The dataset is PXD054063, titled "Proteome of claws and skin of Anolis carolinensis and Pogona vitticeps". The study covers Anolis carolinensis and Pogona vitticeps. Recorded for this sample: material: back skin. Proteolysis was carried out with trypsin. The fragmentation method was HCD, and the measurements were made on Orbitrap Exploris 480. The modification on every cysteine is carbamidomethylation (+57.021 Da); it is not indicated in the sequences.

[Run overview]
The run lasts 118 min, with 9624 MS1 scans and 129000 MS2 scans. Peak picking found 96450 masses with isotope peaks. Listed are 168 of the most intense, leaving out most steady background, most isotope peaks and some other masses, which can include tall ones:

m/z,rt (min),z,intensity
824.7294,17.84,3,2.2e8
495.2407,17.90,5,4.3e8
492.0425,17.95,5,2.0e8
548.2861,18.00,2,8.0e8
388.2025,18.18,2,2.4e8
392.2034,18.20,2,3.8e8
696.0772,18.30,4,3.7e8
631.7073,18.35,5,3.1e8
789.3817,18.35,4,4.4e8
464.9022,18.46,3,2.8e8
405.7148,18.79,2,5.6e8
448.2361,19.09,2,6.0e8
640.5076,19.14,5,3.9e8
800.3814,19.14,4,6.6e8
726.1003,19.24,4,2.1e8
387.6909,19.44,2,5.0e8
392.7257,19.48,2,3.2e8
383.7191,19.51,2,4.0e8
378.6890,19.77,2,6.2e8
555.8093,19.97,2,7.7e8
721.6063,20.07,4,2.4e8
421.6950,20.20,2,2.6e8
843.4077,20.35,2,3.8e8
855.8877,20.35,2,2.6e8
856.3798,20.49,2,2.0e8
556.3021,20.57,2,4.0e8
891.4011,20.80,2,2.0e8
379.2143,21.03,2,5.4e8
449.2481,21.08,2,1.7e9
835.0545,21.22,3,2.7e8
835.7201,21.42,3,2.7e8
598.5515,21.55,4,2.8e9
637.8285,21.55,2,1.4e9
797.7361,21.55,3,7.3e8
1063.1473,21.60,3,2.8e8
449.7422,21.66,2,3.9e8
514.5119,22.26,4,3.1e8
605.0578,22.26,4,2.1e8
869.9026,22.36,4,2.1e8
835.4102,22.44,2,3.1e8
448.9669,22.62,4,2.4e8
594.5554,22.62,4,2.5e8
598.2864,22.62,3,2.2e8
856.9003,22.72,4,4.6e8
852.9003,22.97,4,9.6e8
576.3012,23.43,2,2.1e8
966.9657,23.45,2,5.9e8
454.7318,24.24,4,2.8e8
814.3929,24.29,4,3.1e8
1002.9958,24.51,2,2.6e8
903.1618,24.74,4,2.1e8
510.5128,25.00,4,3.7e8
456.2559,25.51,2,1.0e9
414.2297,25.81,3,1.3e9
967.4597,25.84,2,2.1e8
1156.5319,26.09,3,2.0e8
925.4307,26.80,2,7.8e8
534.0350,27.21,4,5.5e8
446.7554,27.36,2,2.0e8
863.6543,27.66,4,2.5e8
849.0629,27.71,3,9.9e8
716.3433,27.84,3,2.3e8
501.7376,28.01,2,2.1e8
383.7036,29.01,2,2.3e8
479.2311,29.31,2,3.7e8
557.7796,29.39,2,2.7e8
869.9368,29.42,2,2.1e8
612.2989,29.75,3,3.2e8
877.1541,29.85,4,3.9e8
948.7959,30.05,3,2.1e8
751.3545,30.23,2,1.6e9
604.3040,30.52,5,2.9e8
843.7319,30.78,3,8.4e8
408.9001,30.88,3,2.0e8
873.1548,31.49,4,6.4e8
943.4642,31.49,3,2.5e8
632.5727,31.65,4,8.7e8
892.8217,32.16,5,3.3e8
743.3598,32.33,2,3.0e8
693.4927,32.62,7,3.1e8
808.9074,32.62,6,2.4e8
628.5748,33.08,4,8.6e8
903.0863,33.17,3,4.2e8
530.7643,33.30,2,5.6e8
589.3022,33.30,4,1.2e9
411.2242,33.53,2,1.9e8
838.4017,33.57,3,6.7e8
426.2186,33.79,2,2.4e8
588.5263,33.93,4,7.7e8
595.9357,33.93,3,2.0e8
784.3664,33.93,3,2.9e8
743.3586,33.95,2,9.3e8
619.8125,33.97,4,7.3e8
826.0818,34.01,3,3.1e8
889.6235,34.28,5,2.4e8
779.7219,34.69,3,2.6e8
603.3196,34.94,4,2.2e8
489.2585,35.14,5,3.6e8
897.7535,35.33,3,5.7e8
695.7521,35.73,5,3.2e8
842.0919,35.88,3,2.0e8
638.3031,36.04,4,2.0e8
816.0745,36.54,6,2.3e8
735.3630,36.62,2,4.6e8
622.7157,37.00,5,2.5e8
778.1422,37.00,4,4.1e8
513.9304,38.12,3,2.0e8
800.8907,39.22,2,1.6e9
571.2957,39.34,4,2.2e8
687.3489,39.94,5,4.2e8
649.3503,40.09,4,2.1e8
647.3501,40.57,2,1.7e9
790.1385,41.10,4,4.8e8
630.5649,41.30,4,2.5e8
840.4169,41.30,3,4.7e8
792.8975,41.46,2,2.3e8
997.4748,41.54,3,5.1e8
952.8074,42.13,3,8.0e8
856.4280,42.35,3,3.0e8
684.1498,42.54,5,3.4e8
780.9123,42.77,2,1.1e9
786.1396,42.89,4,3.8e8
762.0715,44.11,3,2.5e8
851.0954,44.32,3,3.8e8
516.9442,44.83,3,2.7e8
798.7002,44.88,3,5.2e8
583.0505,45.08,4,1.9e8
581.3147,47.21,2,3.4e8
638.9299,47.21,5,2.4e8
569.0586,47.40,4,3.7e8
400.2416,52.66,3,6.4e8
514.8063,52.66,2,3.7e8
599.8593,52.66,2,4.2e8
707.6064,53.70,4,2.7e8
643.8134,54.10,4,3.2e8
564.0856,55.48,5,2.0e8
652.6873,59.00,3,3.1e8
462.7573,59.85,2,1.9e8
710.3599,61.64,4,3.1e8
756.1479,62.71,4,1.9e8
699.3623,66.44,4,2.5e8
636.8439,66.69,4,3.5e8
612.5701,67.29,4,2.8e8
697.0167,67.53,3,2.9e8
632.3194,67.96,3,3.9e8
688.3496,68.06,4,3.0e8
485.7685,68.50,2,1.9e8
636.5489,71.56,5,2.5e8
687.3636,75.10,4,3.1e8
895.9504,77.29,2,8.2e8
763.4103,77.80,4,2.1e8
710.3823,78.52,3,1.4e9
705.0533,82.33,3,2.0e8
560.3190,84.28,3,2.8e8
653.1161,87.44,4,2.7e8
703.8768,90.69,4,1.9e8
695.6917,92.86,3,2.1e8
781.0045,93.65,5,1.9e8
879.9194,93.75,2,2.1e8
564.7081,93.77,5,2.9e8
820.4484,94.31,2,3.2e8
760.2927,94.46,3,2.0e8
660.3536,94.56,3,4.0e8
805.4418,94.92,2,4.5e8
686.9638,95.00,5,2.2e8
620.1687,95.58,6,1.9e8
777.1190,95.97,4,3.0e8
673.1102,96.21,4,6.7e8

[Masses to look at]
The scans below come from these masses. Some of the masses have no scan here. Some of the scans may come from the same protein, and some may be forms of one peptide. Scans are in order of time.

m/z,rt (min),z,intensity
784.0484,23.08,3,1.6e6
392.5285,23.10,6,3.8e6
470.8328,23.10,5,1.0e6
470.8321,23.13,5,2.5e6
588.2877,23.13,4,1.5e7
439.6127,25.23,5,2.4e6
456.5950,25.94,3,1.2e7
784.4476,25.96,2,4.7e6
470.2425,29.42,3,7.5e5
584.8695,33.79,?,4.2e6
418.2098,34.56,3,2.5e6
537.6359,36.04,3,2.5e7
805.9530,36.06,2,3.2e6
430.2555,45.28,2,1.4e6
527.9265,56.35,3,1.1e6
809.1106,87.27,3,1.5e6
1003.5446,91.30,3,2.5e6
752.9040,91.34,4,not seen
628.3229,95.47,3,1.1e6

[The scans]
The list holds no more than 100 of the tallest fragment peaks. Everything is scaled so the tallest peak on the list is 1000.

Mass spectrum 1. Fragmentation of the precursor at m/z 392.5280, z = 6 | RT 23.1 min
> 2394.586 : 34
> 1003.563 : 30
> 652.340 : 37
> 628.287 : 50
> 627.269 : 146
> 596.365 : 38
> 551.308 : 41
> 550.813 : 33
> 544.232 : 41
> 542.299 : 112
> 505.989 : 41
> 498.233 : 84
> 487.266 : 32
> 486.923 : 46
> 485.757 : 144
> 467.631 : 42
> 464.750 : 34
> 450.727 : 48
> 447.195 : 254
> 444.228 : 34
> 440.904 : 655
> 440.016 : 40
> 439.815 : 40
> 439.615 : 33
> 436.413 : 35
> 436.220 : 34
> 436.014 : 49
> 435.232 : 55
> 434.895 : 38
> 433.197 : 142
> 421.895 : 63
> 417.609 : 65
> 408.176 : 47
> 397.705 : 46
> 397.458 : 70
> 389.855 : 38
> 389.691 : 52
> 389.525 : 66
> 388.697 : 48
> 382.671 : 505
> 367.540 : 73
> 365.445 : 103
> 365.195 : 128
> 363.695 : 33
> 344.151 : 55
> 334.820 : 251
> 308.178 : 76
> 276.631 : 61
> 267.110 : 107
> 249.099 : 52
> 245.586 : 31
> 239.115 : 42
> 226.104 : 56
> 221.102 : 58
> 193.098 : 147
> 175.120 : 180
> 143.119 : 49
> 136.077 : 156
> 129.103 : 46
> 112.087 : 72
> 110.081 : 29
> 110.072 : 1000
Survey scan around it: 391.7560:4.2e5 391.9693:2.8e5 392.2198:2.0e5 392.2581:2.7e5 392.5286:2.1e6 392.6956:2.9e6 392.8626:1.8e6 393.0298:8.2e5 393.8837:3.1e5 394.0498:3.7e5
What each peak is:
imm(H): 110.072
imm(R-NH3): 112.087
imm(Y): 136.077
y1: 175.120
a2: 239.115
b2-H2O: 249.099
b2: 267.110
b4++: 276.631
y4++: 308.178
b8+++: 344.151
y5-H2O++: 363.695
y8+++: 367.540
b6++: 382.671
p-H2O^6: 389.525
p-NH3^6: 389.691
p-NH3^6 isotope: 389.855
y9+++: 421.895
y10+++: 440.904
b7++: 447.195
y7-NH3++: 485.757
internal ERPD: 498.233
y8-NH3++: 542.299
b9++: 544.232
y8++: 550.813
b15+++: 628.287
y15+++: 652.340
Candidate: HEERPDEHGYISREFHRR
Confidence: confident, 99%
Source protein: Heat shock protein beta-6 (HSPB6, A0A6J0VBQ9)

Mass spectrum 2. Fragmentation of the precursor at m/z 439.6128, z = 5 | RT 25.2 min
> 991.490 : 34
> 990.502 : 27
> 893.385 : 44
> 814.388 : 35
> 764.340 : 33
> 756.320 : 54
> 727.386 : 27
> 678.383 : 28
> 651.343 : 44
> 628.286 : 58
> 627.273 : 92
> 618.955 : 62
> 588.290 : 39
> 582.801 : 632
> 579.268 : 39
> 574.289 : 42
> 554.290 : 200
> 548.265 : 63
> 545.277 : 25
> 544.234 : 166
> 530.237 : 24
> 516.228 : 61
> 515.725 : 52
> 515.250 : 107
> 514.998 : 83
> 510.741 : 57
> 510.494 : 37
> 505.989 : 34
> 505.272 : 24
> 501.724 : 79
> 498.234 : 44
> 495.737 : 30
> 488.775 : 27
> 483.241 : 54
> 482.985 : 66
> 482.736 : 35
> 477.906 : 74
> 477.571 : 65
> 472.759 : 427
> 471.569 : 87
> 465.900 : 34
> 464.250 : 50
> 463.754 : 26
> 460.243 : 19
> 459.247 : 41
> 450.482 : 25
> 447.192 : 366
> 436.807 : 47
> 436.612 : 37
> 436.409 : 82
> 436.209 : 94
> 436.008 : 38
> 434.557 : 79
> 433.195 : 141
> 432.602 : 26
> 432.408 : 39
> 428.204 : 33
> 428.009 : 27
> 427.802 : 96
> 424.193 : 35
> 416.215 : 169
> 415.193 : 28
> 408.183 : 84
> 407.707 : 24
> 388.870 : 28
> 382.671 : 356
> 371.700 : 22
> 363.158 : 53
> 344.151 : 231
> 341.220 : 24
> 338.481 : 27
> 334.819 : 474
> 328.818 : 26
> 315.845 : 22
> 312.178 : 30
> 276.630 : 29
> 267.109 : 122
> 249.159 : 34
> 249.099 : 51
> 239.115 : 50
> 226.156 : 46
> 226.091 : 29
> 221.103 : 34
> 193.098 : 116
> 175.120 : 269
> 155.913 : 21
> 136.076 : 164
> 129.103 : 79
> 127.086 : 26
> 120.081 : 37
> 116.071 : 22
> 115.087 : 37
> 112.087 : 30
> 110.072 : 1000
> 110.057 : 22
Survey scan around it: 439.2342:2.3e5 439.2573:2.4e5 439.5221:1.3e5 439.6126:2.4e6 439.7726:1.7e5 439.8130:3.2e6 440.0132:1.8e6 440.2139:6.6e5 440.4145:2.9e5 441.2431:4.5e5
Against scan 1, the neutral mass is about 156.10 Da lighter. Recurring here: that scan's b2, b4++, b6++, b7++, b8+++, b9++, b15+++ and y1. Moved by the same mass, divided by the ion's charge: that scan's y8++ to 472.759 (y7++ here), y10+++ to 388.870 (y9+++ here).
What each peak is:
imm(H): 110.072
imm(R-NH3): 112.087
imm(F): 120.081
imm(Y): 136.076
y1: 175.120
a2: 239.115
b2-H2O: 249.099
b2: 267.109
b4++: 276.630
y2: 312.178
b8+++: 344.151
b9+++: 363.158
b6++: 382.671
y9+++: 388.870
y6-NH3++: 407.707
internal EER: 415.193
y6++: 416.215
y10+++: 434.557
p-H2O^5: 436.008
p-NH3^5: 436.209
p-NH3^5 isotope: 436.409
p-NH3^5 2nd isotope: 436.612
b7++: 447.192
y3: 459.247
y7-H2O++: 463.754
y7++: 472.759
y11+++: 477.571
y11+++ isotope: 477.906
internal ERPD: 498.234
b8++: 515.725
b8++ isotope: 516.228
b9++: 544.234
y13+++: 548.265
y8++: 554.290
y9-NH3++: 574.289
b14+++: 579.268
y9++: 582.801
y4: 588.290
b15+++: 628.286
b6: 764.340
b7: 893.385
Candidate: HEERPDEHGYISREFHR
Confidence: confident, 99%
Source protein: Heat shock protein beta-6 (HSPB6, A0A6J0VBQ9)

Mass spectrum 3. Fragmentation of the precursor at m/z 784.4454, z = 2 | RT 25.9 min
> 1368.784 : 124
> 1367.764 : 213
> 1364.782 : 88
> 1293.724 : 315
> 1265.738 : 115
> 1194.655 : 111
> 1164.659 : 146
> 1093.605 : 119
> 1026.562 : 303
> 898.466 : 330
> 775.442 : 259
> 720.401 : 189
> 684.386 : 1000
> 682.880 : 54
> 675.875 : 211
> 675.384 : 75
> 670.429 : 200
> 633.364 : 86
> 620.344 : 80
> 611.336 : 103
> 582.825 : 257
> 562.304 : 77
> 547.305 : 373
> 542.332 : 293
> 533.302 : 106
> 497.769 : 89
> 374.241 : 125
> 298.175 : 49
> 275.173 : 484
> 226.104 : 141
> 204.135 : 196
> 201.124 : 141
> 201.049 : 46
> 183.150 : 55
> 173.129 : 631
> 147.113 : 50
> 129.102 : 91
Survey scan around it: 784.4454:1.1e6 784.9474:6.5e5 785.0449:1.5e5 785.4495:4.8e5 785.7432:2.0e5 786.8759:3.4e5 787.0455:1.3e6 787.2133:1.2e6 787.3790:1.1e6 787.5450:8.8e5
What each peak is:
y1-H2O: 129.102
y1: 147.113
a2: 173.129
b2: 201.124
y2: 204.135
y3: 275.173
b3: 298.175
y4: 374.241
y6: 542.332
b10++: 562.304
y7: 670.429
y13-H2O++: 675.384
y13-NH3++: 675.875
b13++: 682.880
y13++: 684.386
p-H2O++: 775.442
b8: 898.466
b9: 1026.562
b11: 1194.655
b12: 1293.724
y13: 1367.764
Candidate: SIPISREDKPAVAGK
Confidence: confident, 99%
Source protein: Heat shock protein beta-6 (HSPB6, A0A6J0VBQ9)

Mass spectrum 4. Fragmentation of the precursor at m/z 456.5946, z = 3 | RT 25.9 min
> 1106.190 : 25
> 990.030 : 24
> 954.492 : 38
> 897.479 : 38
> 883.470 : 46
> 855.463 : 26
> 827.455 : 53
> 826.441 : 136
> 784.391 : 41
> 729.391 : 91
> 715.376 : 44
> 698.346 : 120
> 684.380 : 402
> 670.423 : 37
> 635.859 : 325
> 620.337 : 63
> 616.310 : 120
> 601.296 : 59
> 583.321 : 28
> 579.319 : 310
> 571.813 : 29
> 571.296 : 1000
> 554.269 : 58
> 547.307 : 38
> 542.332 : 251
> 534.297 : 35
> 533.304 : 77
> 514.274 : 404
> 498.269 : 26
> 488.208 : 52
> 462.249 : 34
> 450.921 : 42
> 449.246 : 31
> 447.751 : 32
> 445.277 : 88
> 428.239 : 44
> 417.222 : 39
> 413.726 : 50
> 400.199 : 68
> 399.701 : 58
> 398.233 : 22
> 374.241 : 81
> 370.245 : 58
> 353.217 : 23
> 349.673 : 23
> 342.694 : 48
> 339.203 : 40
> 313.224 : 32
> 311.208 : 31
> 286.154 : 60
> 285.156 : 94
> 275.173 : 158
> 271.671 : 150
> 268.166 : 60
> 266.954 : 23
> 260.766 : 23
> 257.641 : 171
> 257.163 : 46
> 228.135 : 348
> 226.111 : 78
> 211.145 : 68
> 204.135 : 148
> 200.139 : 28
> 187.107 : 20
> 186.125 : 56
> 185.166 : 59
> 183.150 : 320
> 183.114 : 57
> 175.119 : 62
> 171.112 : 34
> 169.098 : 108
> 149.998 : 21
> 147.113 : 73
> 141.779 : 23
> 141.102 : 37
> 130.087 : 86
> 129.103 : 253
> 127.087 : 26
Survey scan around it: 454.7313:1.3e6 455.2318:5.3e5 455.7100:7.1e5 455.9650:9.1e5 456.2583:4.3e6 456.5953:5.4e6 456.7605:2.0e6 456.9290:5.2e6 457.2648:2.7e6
Compared with scan 3, the neutral mass is about 200.11 Da lighter. The two peak together, so the shorter may have broken off the longer in the ion source. Recurring here: scan 3's y1, y2, y3, y4, y6 and y7. Moved by the same mass, divided by the ion's charge: scan 3's b8 to 698.346 (b6 here), b9 to 826.441 (b7 here), b10++ to 462.249 (b8++ here).
What each peak is:
y1-H2O: 129.103
y1-NH3: 130.087
y1: 147.113
a2: 183.150
y2-H2O: 186.125
y2-NH3: 187.107
y2: 204.135
b2: 211.145
internal VAG: 228.135
y3-H2O: 257.163
internal PAV: 268.166
y6++: 271.671
y3: 275.173
internal PAVA: 339.203
b6++: 349.673
y4: 374.241
b7++: 413.726
y5: 445.277
p-NH3+++: 450.921
b8++: 462.249
internal SRED: 488.208
y6: 542.332
b10++: 547.307
y11++: 579.319
b5: 583.321
y12++: 635.859
y7: 670.423
b6: 698.346
b7: 826.441
y9-NH3: 897.479
Candidate: PISREDKPAVAGK
Confidence: confident, 99%
Source protein: Heat shock protein beta-6 (HSPB6, A0A6J0VBQ9)

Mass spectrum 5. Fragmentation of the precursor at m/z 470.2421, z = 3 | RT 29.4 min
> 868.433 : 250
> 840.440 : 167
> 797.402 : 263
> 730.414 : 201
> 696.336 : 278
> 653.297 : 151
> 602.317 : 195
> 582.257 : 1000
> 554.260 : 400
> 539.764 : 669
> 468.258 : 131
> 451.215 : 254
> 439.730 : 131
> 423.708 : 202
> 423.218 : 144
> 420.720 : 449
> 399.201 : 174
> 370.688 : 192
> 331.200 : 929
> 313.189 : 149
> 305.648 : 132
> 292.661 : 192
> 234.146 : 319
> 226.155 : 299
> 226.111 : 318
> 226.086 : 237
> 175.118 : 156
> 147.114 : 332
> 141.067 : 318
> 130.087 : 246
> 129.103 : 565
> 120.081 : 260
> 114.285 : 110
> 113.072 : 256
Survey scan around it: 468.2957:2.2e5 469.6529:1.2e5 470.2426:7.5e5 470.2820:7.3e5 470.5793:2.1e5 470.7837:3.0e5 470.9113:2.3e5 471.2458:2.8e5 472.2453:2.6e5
What each peak is:
y1-H2O: 129.103
y1-NH3: 130.087
y1: 147.114
b3++: 226.111
internal PK: 226.155
y2: 234.146
y6-H2O++: 292.661
y3-H2O: 313.189
y3: 331.200
a3: 423.218
b7-H2O++: 423.708
b3: 451.215
b9++: 539.764
a4: 554.260
b4: 582.257
y6: 602.317
y7: 730.414
Candidate: RYMMPKGVDPSK
Confidence: confident, 99%
Source protein: Heat shock protein beta-6 (HSPB6, A0A6J0VBQ9)

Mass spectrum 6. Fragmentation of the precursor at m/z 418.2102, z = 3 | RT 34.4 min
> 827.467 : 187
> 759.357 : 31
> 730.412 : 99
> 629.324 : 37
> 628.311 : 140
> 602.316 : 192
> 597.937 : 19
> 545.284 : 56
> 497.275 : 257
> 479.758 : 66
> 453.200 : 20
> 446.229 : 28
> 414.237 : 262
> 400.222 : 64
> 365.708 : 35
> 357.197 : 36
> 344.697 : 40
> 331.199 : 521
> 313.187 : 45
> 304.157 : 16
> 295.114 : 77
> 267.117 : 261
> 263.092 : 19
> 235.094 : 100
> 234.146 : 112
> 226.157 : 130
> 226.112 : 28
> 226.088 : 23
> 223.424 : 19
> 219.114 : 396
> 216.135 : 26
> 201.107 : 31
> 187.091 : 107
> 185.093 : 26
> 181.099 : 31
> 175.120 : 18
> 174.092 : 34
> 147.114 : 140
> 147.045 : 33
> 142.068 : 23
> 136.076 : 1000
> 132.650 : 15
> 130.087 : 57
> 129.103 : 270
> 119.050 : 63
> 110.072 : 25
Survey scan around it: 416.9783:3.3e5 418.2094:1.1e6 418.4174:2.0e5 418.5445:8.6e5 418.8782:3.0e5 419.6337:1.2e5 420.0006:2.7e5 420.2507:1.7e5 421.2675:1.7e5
Against scan 5, this peptide measures about 156.10 Da lighter. Shared peaks include that scan's y1, y2, y3, y6 and y7. Shifted by that mass: that scan's b3 to 295.114 (b2 here).
What each peak is:
y1-H2O: 129.103
y1-NH3: 130.087
imm(Y): 136.076
y1: 147.114
internal PS: 185.093
y2-H2O: 216.135
internal PK: 226.157
y2: 234.146
a2: 267.117
b2: 295.114
y3-H2O: 313.187
y3: 331.199
y7-NH3++: 357.197
y7++: 365.708
internal KGVD: 400.222
y8++: 414.237
y4: 446.229
b8-NH3++: 453.200
y9++: 479.758
internal PKGVD: 497.275
y10++: 545.284
y6: 602.316
y7: 730.412
y8: 827.467
Candidate: YMMPKGVDPSK
Confidence: confident, 99%
Source protein: Heat shock protein beta-6 (HSPB6, A0A6J0VBQ9)

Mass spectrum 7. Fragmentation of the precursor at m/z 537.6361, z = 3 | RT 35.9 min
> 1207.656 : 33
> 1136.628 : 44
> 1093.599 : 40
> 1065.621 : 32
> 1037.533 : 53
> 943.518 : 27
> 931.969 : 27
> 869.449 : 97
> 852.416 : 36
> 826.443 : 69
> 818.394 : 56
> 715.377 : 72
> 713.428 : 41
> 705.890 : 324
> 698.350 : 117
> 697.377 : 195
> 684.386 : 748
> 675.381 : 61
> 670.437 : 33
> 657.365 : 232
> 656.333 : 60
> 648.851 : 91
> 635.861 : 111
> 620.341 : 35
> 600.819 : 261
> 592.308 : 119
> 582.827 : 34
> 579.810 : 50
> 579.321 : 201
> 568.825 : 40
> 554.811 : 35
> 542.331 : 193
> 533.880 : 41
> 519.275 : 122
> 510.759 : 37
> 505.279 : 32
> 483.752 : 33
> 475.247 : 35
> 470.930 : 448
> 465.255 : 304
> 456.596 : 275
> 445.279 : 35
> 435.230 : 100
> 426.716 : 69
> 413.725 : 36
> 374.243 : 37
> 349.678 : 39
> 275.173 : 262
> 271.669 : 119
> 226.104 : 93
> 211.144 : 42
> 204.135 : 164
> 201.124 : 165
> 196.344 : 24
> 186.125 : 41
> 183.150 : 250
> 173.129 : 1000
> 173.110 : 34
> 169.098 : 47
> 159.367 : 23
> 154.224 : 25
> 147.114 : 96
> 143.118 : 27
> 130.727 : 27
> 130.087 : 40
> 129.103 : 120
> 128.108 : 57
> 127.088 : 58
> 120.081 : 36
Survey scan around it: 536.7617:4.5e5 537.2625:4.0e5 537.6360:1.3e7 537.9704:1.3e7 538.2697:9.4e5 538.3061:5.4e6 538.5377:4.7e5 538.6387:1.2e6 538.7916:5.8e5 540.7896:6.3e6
What each peak is: none made
Candidate: no confident match

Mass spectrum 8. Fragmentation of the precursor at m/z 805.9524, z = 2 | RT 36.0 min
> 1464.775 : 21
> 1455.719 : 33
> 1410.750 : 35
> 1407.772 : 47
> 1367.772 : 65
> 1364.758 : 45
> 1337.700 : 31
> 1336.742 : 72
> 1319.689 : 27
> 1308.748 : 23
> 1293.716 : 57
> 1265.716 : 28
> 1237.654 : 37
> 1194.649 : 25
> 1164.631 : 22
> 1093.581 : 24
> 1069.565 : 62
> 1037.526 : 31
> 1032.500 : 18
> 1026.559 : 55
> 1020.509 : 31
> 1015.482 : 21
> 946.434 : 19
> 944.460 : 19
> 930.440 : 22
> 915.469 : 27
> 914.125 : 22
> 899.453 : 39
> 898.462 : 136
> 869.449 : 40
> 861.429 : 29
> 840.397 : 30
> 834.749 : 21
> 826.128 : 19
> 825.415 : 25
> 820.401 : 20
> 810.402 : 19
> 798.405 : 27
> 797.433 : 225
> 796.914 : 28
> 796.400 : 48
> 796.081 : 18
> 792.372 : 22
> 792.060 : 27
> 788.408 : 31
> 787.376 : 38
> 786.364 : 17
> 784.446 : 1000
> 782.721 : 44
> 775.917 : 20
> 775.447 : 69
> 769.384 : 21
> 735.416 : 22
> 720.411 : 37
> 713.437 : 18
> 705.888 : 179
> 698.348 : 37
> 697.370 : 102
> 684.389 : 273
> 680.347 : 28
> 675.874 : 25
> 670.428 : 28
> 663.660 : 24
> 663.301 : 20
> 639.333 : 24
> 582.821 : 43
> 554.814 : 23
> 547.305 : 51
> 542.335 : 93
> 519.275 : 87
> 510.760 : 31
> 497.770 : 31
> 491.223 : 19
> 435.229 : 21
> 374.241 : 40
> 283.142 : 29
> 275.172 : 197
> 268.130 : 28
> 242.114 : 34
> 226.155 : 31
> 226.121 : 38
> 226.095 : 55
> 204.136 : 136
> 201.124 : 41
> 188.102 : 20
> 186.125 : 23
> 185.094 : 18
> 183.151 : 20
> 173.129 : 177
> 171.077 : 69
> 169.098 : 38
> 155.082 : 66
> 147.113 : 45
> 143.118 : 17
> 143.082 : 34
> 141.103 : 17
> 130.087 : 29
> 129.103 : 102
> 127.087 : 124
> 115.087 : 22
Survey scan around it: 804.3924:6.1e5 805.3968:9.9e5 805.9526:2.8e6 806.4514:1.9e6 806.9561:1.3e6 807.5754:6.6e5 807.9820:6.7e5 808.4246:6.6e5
Against scan 3, the neutral mass is about 43.01 Da heavier. The peaks in common include scan 3's b2, b8, y1, y2, y3, y4 and y6. Shifted by that mass: scan 3's b9 to 1069.565, b11 to 1237.654, b12 to 1336.742, y7 to 713.437, y13 to 1410.750.
What each peak is:
y1-H2O: 129.103
y1-NH3: 130.087
y1: 147.113
a2: 173.129
y2-H2O: 186.125
b2: 201.124
y2: 204.136
y3: 275.172
y4: 374.241
y6: 542.335
y13-NH3++: 697.370
internal PISRED: 698.348
y13++: 705.888
y7: 713.437
p-NH3++: 797.433
b8: 898.462
b9: 1069.565
b11: 1237.654
b12-NH3: 1319.689
b12: 1336.742
b13: 1407.772
y13: 1410.750
b14: 1464.775
Candidate: SIPISREDK[Carbamyl]PAVAGK
Confidence: probable, 85%
Not ruled out: [Carbamyl]-SIPISREDKPAVAGK (unlikely, 5%)
Too few site-determining ions to place the modification firmly.
Source protein: Heat shock protein beta-6 (HSPB6, A0A6J0VBQ9)

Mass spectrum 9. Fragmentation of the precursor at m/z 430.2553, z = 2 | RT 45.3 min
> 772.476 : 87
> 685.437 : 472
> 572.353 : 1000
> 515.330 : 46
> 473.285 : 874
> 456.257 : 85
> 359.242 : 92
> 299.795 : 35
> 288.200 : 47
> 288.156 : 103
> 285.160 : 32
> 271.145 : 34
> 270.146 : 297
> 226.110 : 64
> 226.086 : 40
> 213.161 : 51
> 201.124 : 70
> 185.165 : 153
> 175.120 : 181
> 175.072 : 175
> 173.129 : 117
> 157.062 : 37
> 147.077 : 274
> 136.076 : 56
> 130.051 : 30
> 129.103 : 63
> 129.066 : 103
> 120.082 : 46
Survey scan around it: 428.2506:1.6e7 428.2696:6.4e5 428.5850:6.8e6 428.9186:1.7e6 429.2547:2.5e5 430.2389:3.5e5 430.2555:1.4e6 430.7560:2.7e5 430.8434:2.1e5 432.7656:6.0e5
What each peak is:
a2: 147.077
b2-H2O: 157.062
internal SL-CO: 173.129
b2: 175.072
y1: 175.120
internal LV-CO: 185.165
internal SL: 201.124
internal LV: 213.161
b3-H2O: 270.146
internal VNA: 285.160
b3: 288.156
y2: 288.200
y3: 359.242
y4-NH3: 456.257
y4: 473.285
y5: 572.353
y6: 685.437
y7: 772.476
Candidate: SSLVNALR
Confidence: confident, 99%
Source protein: Interferon-inducible GTPase 5-like (LOC140701988, A0ABM5ERV6)

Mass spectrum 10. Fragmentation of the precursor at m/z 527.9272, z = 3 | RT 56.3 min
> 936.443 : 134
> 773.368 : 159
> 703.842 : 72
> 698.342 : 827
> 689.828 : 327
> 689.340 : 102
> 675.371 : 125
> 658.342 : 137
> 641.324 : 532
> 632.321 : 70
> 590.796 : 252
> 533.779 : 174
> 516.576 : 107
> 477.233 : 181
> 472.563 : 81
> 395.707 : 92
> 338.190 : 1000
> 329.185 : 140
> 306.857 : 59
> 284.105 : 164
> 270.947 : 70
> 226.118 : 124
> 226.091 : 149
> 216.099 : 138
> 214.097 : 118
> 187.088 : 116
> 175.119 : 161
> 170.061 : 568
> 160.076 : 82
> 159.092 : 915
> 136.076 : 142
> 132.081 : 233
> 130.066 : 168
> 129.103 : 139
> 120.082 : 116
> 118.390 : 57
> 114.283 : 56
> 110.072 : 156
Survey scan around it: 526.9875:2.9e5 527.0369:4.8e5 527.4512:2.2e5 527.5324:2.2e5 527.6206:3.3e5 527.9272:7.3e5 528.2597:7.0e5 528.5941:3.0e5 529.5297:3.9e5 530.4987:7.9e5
What each peak is:
imm(Y): 136.076
imm(W): 159.092
y1: 175.119
internal NT: 216.099
b2-NH3: 284.105
y5-H2O++: 329.185
y5++: 338.190
y6++: 395.707
y7++: 477.233
y8++: 533.779
y9++: 590.796
y10-H2O++: 632.321
y10++: 641.324
y5-NH3: 658.342
y5: 675.371
y11-H2O++: 689.340
y11-NH3++: 689.828
y11++: 698.342
y6-NH3: 773.368
y7-NH3: 936.443
Candidate: WNTNLYDGTWRR
Confidence: confident, 99%
Source protein: Calpain-1 catalytic subunit (CAPN1, A0ABM5F524)

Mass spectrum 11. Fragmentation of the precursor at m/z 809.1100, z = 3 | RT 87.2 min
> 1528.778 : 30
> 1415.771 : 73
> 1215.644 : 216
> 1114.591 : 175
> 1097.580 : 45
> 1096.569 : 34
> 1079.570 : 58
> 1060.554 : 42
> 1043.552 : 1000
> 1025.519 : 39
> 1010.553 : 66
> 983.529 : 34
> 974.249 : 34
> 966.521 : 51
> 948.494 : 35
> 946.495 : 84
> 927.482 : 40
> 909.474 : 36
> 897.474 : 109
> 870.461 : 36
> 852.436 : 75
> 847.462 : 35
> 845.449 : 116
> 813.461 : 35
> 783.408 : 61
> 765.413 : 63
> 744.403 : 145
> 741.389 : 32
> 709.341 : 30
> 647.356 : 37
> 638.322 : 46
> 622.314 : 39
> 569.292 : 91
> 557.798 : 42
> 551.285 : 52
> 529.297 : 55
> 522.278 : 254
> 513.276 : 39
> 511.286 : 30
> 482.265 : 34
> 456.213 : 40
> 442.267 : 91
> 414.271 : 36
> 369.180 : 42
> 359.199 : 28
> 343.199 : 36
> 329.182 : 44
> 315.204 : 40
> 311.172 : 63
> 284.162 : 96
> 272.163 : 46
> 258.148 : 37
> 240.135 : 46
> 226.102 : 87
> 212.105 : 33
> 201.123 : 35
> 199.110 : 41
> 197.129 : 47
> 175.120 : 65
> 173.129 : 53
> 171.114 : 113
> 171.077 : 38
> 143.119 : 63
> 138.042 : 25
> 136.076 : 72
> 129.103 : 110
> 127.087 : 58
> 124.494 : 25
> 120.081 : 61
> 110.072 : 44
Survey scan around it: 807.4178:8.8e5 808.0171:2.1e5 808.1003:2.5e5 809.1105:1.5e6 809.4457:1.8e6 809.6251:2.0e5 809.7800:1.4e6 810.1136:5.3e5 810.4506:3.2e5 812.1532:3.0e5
What each peak is:
a2: 143.119
b2: 171.114
internal LS-CO: 173.129
y1: 175.120
internal PT: 199.110
internal LS: 201.123
b3-H2O: 240.135
b3: 258.148
internal SAL: 272.163
b4-H2O: 311.172
b4: 329.182
internal ASAL: 343.199
internal PDGV: 369.180
a5: 414.271
b5: 442.267
internal PDGVL: 482.265
b6-H2O: 511.286
y10-H2O++: 513.276
y10++: 522.278
b6: 529.297
y11++: 557.798
internal PDGVLS: 569.292
b8: 741.389
y7: 744.403
y8: 845.449
b10: 897.474
y9: 946.495
y20-H2O++: 983.529
b11: 1010.553
y10-H2O: 1025.519
y10: 1043.552
b12-H2O: 1079.570
y11-H2O: 1096.569
b12: 1097.580
y11: 1114.591
y12: 1215.644
y14: 1415.771
Candidate: VASALSPDGVLSITAPTTGQAALER
Confidence: confident, 99%
Source protein: Heat shock protein beta-6 (HSPB6, A0A6J0VBQ9)

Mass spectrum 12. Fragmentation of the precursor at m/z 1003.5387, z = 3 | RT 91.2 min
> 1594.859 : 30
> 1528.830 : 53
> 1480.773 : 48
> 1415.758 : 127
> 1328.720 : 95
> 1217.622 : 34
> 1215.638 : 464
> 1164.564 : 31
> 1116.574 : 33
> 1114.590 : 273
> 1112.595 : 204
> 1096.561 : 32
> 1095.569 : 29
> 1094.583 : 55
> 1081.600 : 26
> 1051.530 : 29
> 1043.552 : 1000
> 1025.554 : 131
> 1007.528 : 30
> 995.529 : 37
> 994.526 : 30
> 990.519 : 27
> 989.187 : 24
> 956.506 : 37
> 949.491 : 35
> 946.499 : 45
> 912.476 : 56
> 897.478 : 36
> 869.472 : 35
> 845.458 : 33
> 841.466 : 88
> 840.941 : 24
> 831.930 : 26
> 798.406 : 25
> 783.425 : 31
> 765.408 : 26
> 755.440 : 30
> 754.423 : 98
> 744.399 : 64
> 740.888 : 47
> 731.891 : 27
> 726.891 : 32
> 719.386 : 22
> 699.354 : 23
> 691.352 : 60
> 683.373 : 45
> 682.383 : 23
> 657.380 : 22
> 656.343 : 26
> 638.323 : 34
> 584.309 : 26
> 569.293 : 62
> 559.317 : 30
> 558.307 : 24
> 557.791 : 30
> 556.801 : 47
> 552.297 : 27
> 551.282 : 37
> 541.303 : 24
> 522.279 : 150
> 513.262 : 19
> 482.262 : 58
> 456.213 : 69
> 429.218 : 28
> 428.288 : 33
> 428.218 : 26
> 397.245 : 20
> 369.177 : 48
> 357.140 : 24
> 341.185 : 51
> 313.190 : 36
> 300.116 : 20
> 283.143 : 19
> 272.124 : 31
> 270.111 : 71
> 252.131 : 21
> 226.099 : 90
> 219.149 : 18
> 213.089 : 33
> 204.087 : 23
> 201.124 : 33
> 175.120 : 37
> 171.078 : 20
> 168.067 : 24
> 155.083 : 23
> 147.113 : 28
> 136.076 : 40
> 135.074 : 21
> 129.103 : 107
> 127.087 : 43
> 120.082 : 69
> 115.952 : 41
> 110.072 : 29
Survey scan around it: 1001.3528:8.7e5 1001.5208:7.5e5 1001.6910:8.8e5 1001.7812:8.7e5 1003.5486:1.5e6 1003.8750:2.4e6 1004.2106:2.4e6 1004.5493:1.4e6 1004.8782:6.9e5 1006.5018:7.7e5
Relative to scan 11, this peptide measures about 583.29 Da heavier. Recurring here: scan 11's y8, y9, y10, y10++, y11, y11++, y12 and y14. Shifted by that mass: that scan's b4 to 912.476 (b10 here), b5 to 1025.554 (b11 here), b6 to 1112.595 (b12 here), b10 to 1480.773 (b16 here).
What each peak is:
a2: 129.103
y1: 175.120
internal LS: 201.124
internal DP: 213.089
internal PDG: 270.111
b3: 272.124
internal PSK: 313.190
a4: 341.185
internal SPDG: 357.140
b4: 369.177
a5: 428.218
b5: 456.213
internal PDGVL: 482.262
y10++: 522.279
y5-H2O: 541.303
b12++: 556.801
y11++: 557.791
y5: 559.317
internal PDGVLS: 569.293
b6: 584.309
y13-NH3++: 656.343
b7: 683.373
b15++: 691.352
b16-H2O++: 731.891
b16++: 740.888
y7: 744.399
b8: 754.423
b18-H2O++: 831.930
b18++: 840.941
y8: 845.458
b19++: 897.478
b10: 912.476
y9: 946.499
b11: 1025.554
y10: 1043.552
b12-H2O: 1094.583
b12-NH3: 1095.569
y11-H2O: 1096.561
b12: 1112.595
y11: 1114.590
y12: 1215.638
y13: 1328.720
y14: 1415.758
b16: 1480.773
y15: 1528.830
Candidate: GVDPSKVASALSPDGVLSITAPTTGQAALER
Confidence: confident, 99%
Source protein: Heat shock protein beta-6 (HSPB6, A0A6J0VBQ9)

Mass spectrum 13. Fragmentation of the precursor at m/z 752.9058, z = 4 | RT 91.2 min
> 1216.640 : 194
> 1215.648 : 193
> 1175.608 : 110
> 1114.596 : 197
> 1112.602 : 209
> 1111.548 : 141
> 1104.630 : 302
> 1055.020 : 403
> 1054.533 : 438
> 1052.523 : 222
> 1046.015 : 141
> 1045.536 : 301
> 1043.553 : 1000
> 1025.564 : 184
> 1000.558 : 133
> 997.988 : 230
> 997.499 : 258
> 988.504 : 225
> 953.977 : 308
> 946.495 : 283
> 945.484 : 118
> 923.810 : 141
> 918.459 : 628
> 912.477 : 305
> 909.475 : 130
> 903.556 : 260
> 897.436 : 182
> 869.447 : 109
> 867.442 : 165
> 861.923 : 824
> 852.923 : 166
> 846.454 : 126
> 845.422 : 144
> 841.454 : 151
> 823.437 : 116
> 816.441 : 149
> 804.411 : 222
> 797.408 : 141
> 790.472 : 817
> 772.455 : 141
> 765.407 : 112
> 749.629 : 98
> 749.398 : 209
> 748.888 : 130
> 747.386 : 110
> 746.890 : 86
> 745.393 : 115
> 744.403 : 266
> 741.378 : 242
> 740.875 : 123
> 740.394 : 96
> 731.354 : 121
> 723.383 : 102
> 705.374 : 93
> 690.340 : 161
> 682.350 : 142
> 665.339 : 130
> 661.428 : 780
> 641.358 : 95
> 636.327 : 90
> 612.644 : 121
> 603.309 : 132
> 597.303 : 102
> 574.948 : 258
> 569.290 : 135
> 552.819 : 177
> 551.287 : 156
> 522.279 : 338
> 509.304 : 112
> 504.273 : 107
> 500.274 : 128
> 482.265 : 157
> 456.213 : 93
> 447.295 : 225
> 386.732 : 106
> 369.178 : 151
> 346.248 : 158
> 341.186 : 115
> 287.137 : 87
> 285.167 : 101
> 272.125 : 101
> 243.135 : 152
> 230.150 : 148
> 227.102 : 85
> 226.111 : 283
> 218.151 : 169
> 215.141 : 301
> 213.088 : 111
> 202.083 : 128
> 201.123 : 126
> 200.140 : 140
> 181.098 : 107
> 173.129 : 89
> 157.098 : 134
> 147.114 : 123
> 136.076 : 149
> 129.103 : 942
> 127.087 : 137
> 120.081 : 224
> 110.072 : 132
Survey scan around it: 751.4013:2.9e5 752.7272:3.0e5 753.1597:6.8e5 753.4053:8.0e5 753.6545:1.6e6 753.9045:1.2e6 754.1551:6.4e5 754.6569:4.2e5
The same neutral mass as scan 12, at another charge and at about the same time. Shared peaks include scan 12's b12, b16++, y7, y9, y10, y10++, y11 and y12.
What each peak is:
a2: 129.103
b2: 157.098
b3: 272.125
y2-NH3: 287.137
a4: 341.186
b4: 369.178
b5: 456.213
internal PDGVL: 482.265
b11-H2O++: 504.273
y10++: 522.279
b15-H2O++: 682.350
b16++: 740.875
y7: 744.403
b9-H2O: 823.437
b9: 841.454
b10: 912.477
y9: 946.495
b11: 1025.564
y10: 1043.553
b12: 1112.602
y11: 1114.596
y12: 1215.648
b26-H2O++: 1216.640
Candidate: GVDPSKVASALSPDGVLSITAPTTGQAALER
Confidence: probable, 90%
Source protein: Heat shock protein beta-6 (HSPB6, A0A6J0VBQ9)

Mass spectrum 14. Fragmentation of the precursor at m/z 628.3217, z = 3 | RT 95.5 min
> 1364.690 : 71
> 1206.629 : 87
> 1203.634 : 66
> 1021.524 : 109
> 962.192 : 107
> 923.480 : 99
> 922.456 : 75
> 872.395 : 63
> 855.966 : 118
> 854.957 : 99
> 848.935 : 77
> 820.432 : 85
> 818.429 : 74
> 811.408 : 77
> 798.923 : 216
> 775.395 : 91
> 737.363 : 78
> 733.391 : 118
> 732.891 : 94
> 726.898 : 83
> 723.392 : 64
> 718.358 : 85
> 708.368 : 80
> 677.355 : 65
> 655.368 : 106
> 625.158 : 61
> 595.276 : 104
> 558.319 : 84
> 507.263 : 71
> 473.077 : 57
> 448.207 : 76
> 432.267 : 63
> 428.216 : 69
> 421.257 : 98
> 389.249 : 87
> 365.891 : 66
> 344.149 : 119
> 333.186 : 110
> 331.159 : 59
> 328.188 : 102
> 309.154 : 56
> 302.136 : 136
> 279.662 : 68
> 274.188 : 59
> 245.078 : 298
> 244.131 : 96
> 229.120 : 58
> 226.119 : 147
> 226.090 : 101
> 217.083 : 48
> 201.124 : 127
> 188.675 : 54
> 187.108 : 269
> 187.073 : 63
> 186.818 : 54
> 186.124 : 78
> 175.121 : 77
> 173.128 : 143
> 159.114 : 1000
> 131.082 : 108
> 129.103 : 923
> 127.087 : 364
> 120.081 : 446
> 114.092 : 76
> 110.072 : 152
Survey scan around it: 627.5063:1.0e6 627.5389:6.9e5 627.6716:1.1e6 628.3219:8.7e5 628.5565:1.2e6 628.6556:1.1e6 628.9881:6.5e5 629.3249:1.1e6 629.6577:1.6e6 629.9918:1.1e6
What each peak is:
imm(F): 120.081
a2: 159.114
y2-H2O: 187.073
b2: 187.108
b3: 302.136
internal VDI: 328.188
internal VDE: 344.149
y4: 448.207
y5: 595.276
y12++: 677.355
y6: 708.368
y13++: 726.898
y15++: 848.935
y8: 922.456
y9: 1021.524
y11: 1206.629
Candidate: SVDEVFGKVVDIFDKEG
Confidence: confident, 99%
Source protein: UMP-CMP kinase (CMPK1, A0A6J0UY59)

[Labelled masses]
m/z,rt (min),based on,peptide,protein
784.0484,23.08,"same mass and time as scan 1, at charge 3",HEERPDEHGYISREFHRR,HSPB6
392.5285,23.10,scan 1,HEERPDEHGYISREFHRR,HSPB6
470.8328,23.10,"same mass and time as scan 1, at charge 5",HEERPDEHGYISREFHRR,HSPB6
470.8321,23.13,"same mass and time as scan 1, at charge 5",HEERPDEHGYISREFHRR,HSPB6
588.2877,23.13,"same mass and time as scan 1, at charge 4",HEERPDEHGYISREFHRR,HSPB6
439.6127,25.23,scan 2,HEERPDEHGYISREFHR,HSPB6
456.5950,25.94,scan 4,PISREDKPAVAGK,HSPB6
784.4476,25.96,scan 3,SIPISREDKPAVAGK,HSPB6
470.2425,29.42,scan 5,RYMMPKGVDPSK,HSPB6
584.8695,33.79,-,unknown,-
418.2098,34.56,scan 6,YMMPKGVDPSK,HSPB6
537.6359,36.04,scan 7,unknown,-
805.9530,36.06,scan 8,SIPISREDK[Carbamyl]PAVAGK (site uncertain),HSPB6
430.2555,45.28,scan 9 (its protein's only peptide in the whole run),SSLVNALR,Interferon-inducible GTPase 5-like (A0ABM5ERV6) (rests on one peptide)
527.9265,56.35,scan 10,WNTNLYDGTWRR,CAPN1
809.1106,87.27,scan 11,VASALSPDGVLSITAPTTGQAALER,HSPB6
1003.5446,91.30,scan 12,GVDPSKVASALSPDGVLSITAPTTGQAALER,HSPB6
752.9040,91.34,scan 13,GVDPSKVASALSPDGVLSITAPTTGQAALER,HSPB6
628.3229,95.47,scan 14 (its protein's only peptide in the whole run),SVDEVFGKVVDIFDKEG,CMPK1 (rests on one peptide)

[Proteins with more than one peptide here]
- Scans 1, 2, 3, 4, 5, 6, 8, 11, 12 and 13: 8 peptides of Heat shock protein beta-6 (HSPB6, A0A6J0VBQ9). These scans cover residues 103-171 of its 171 residues.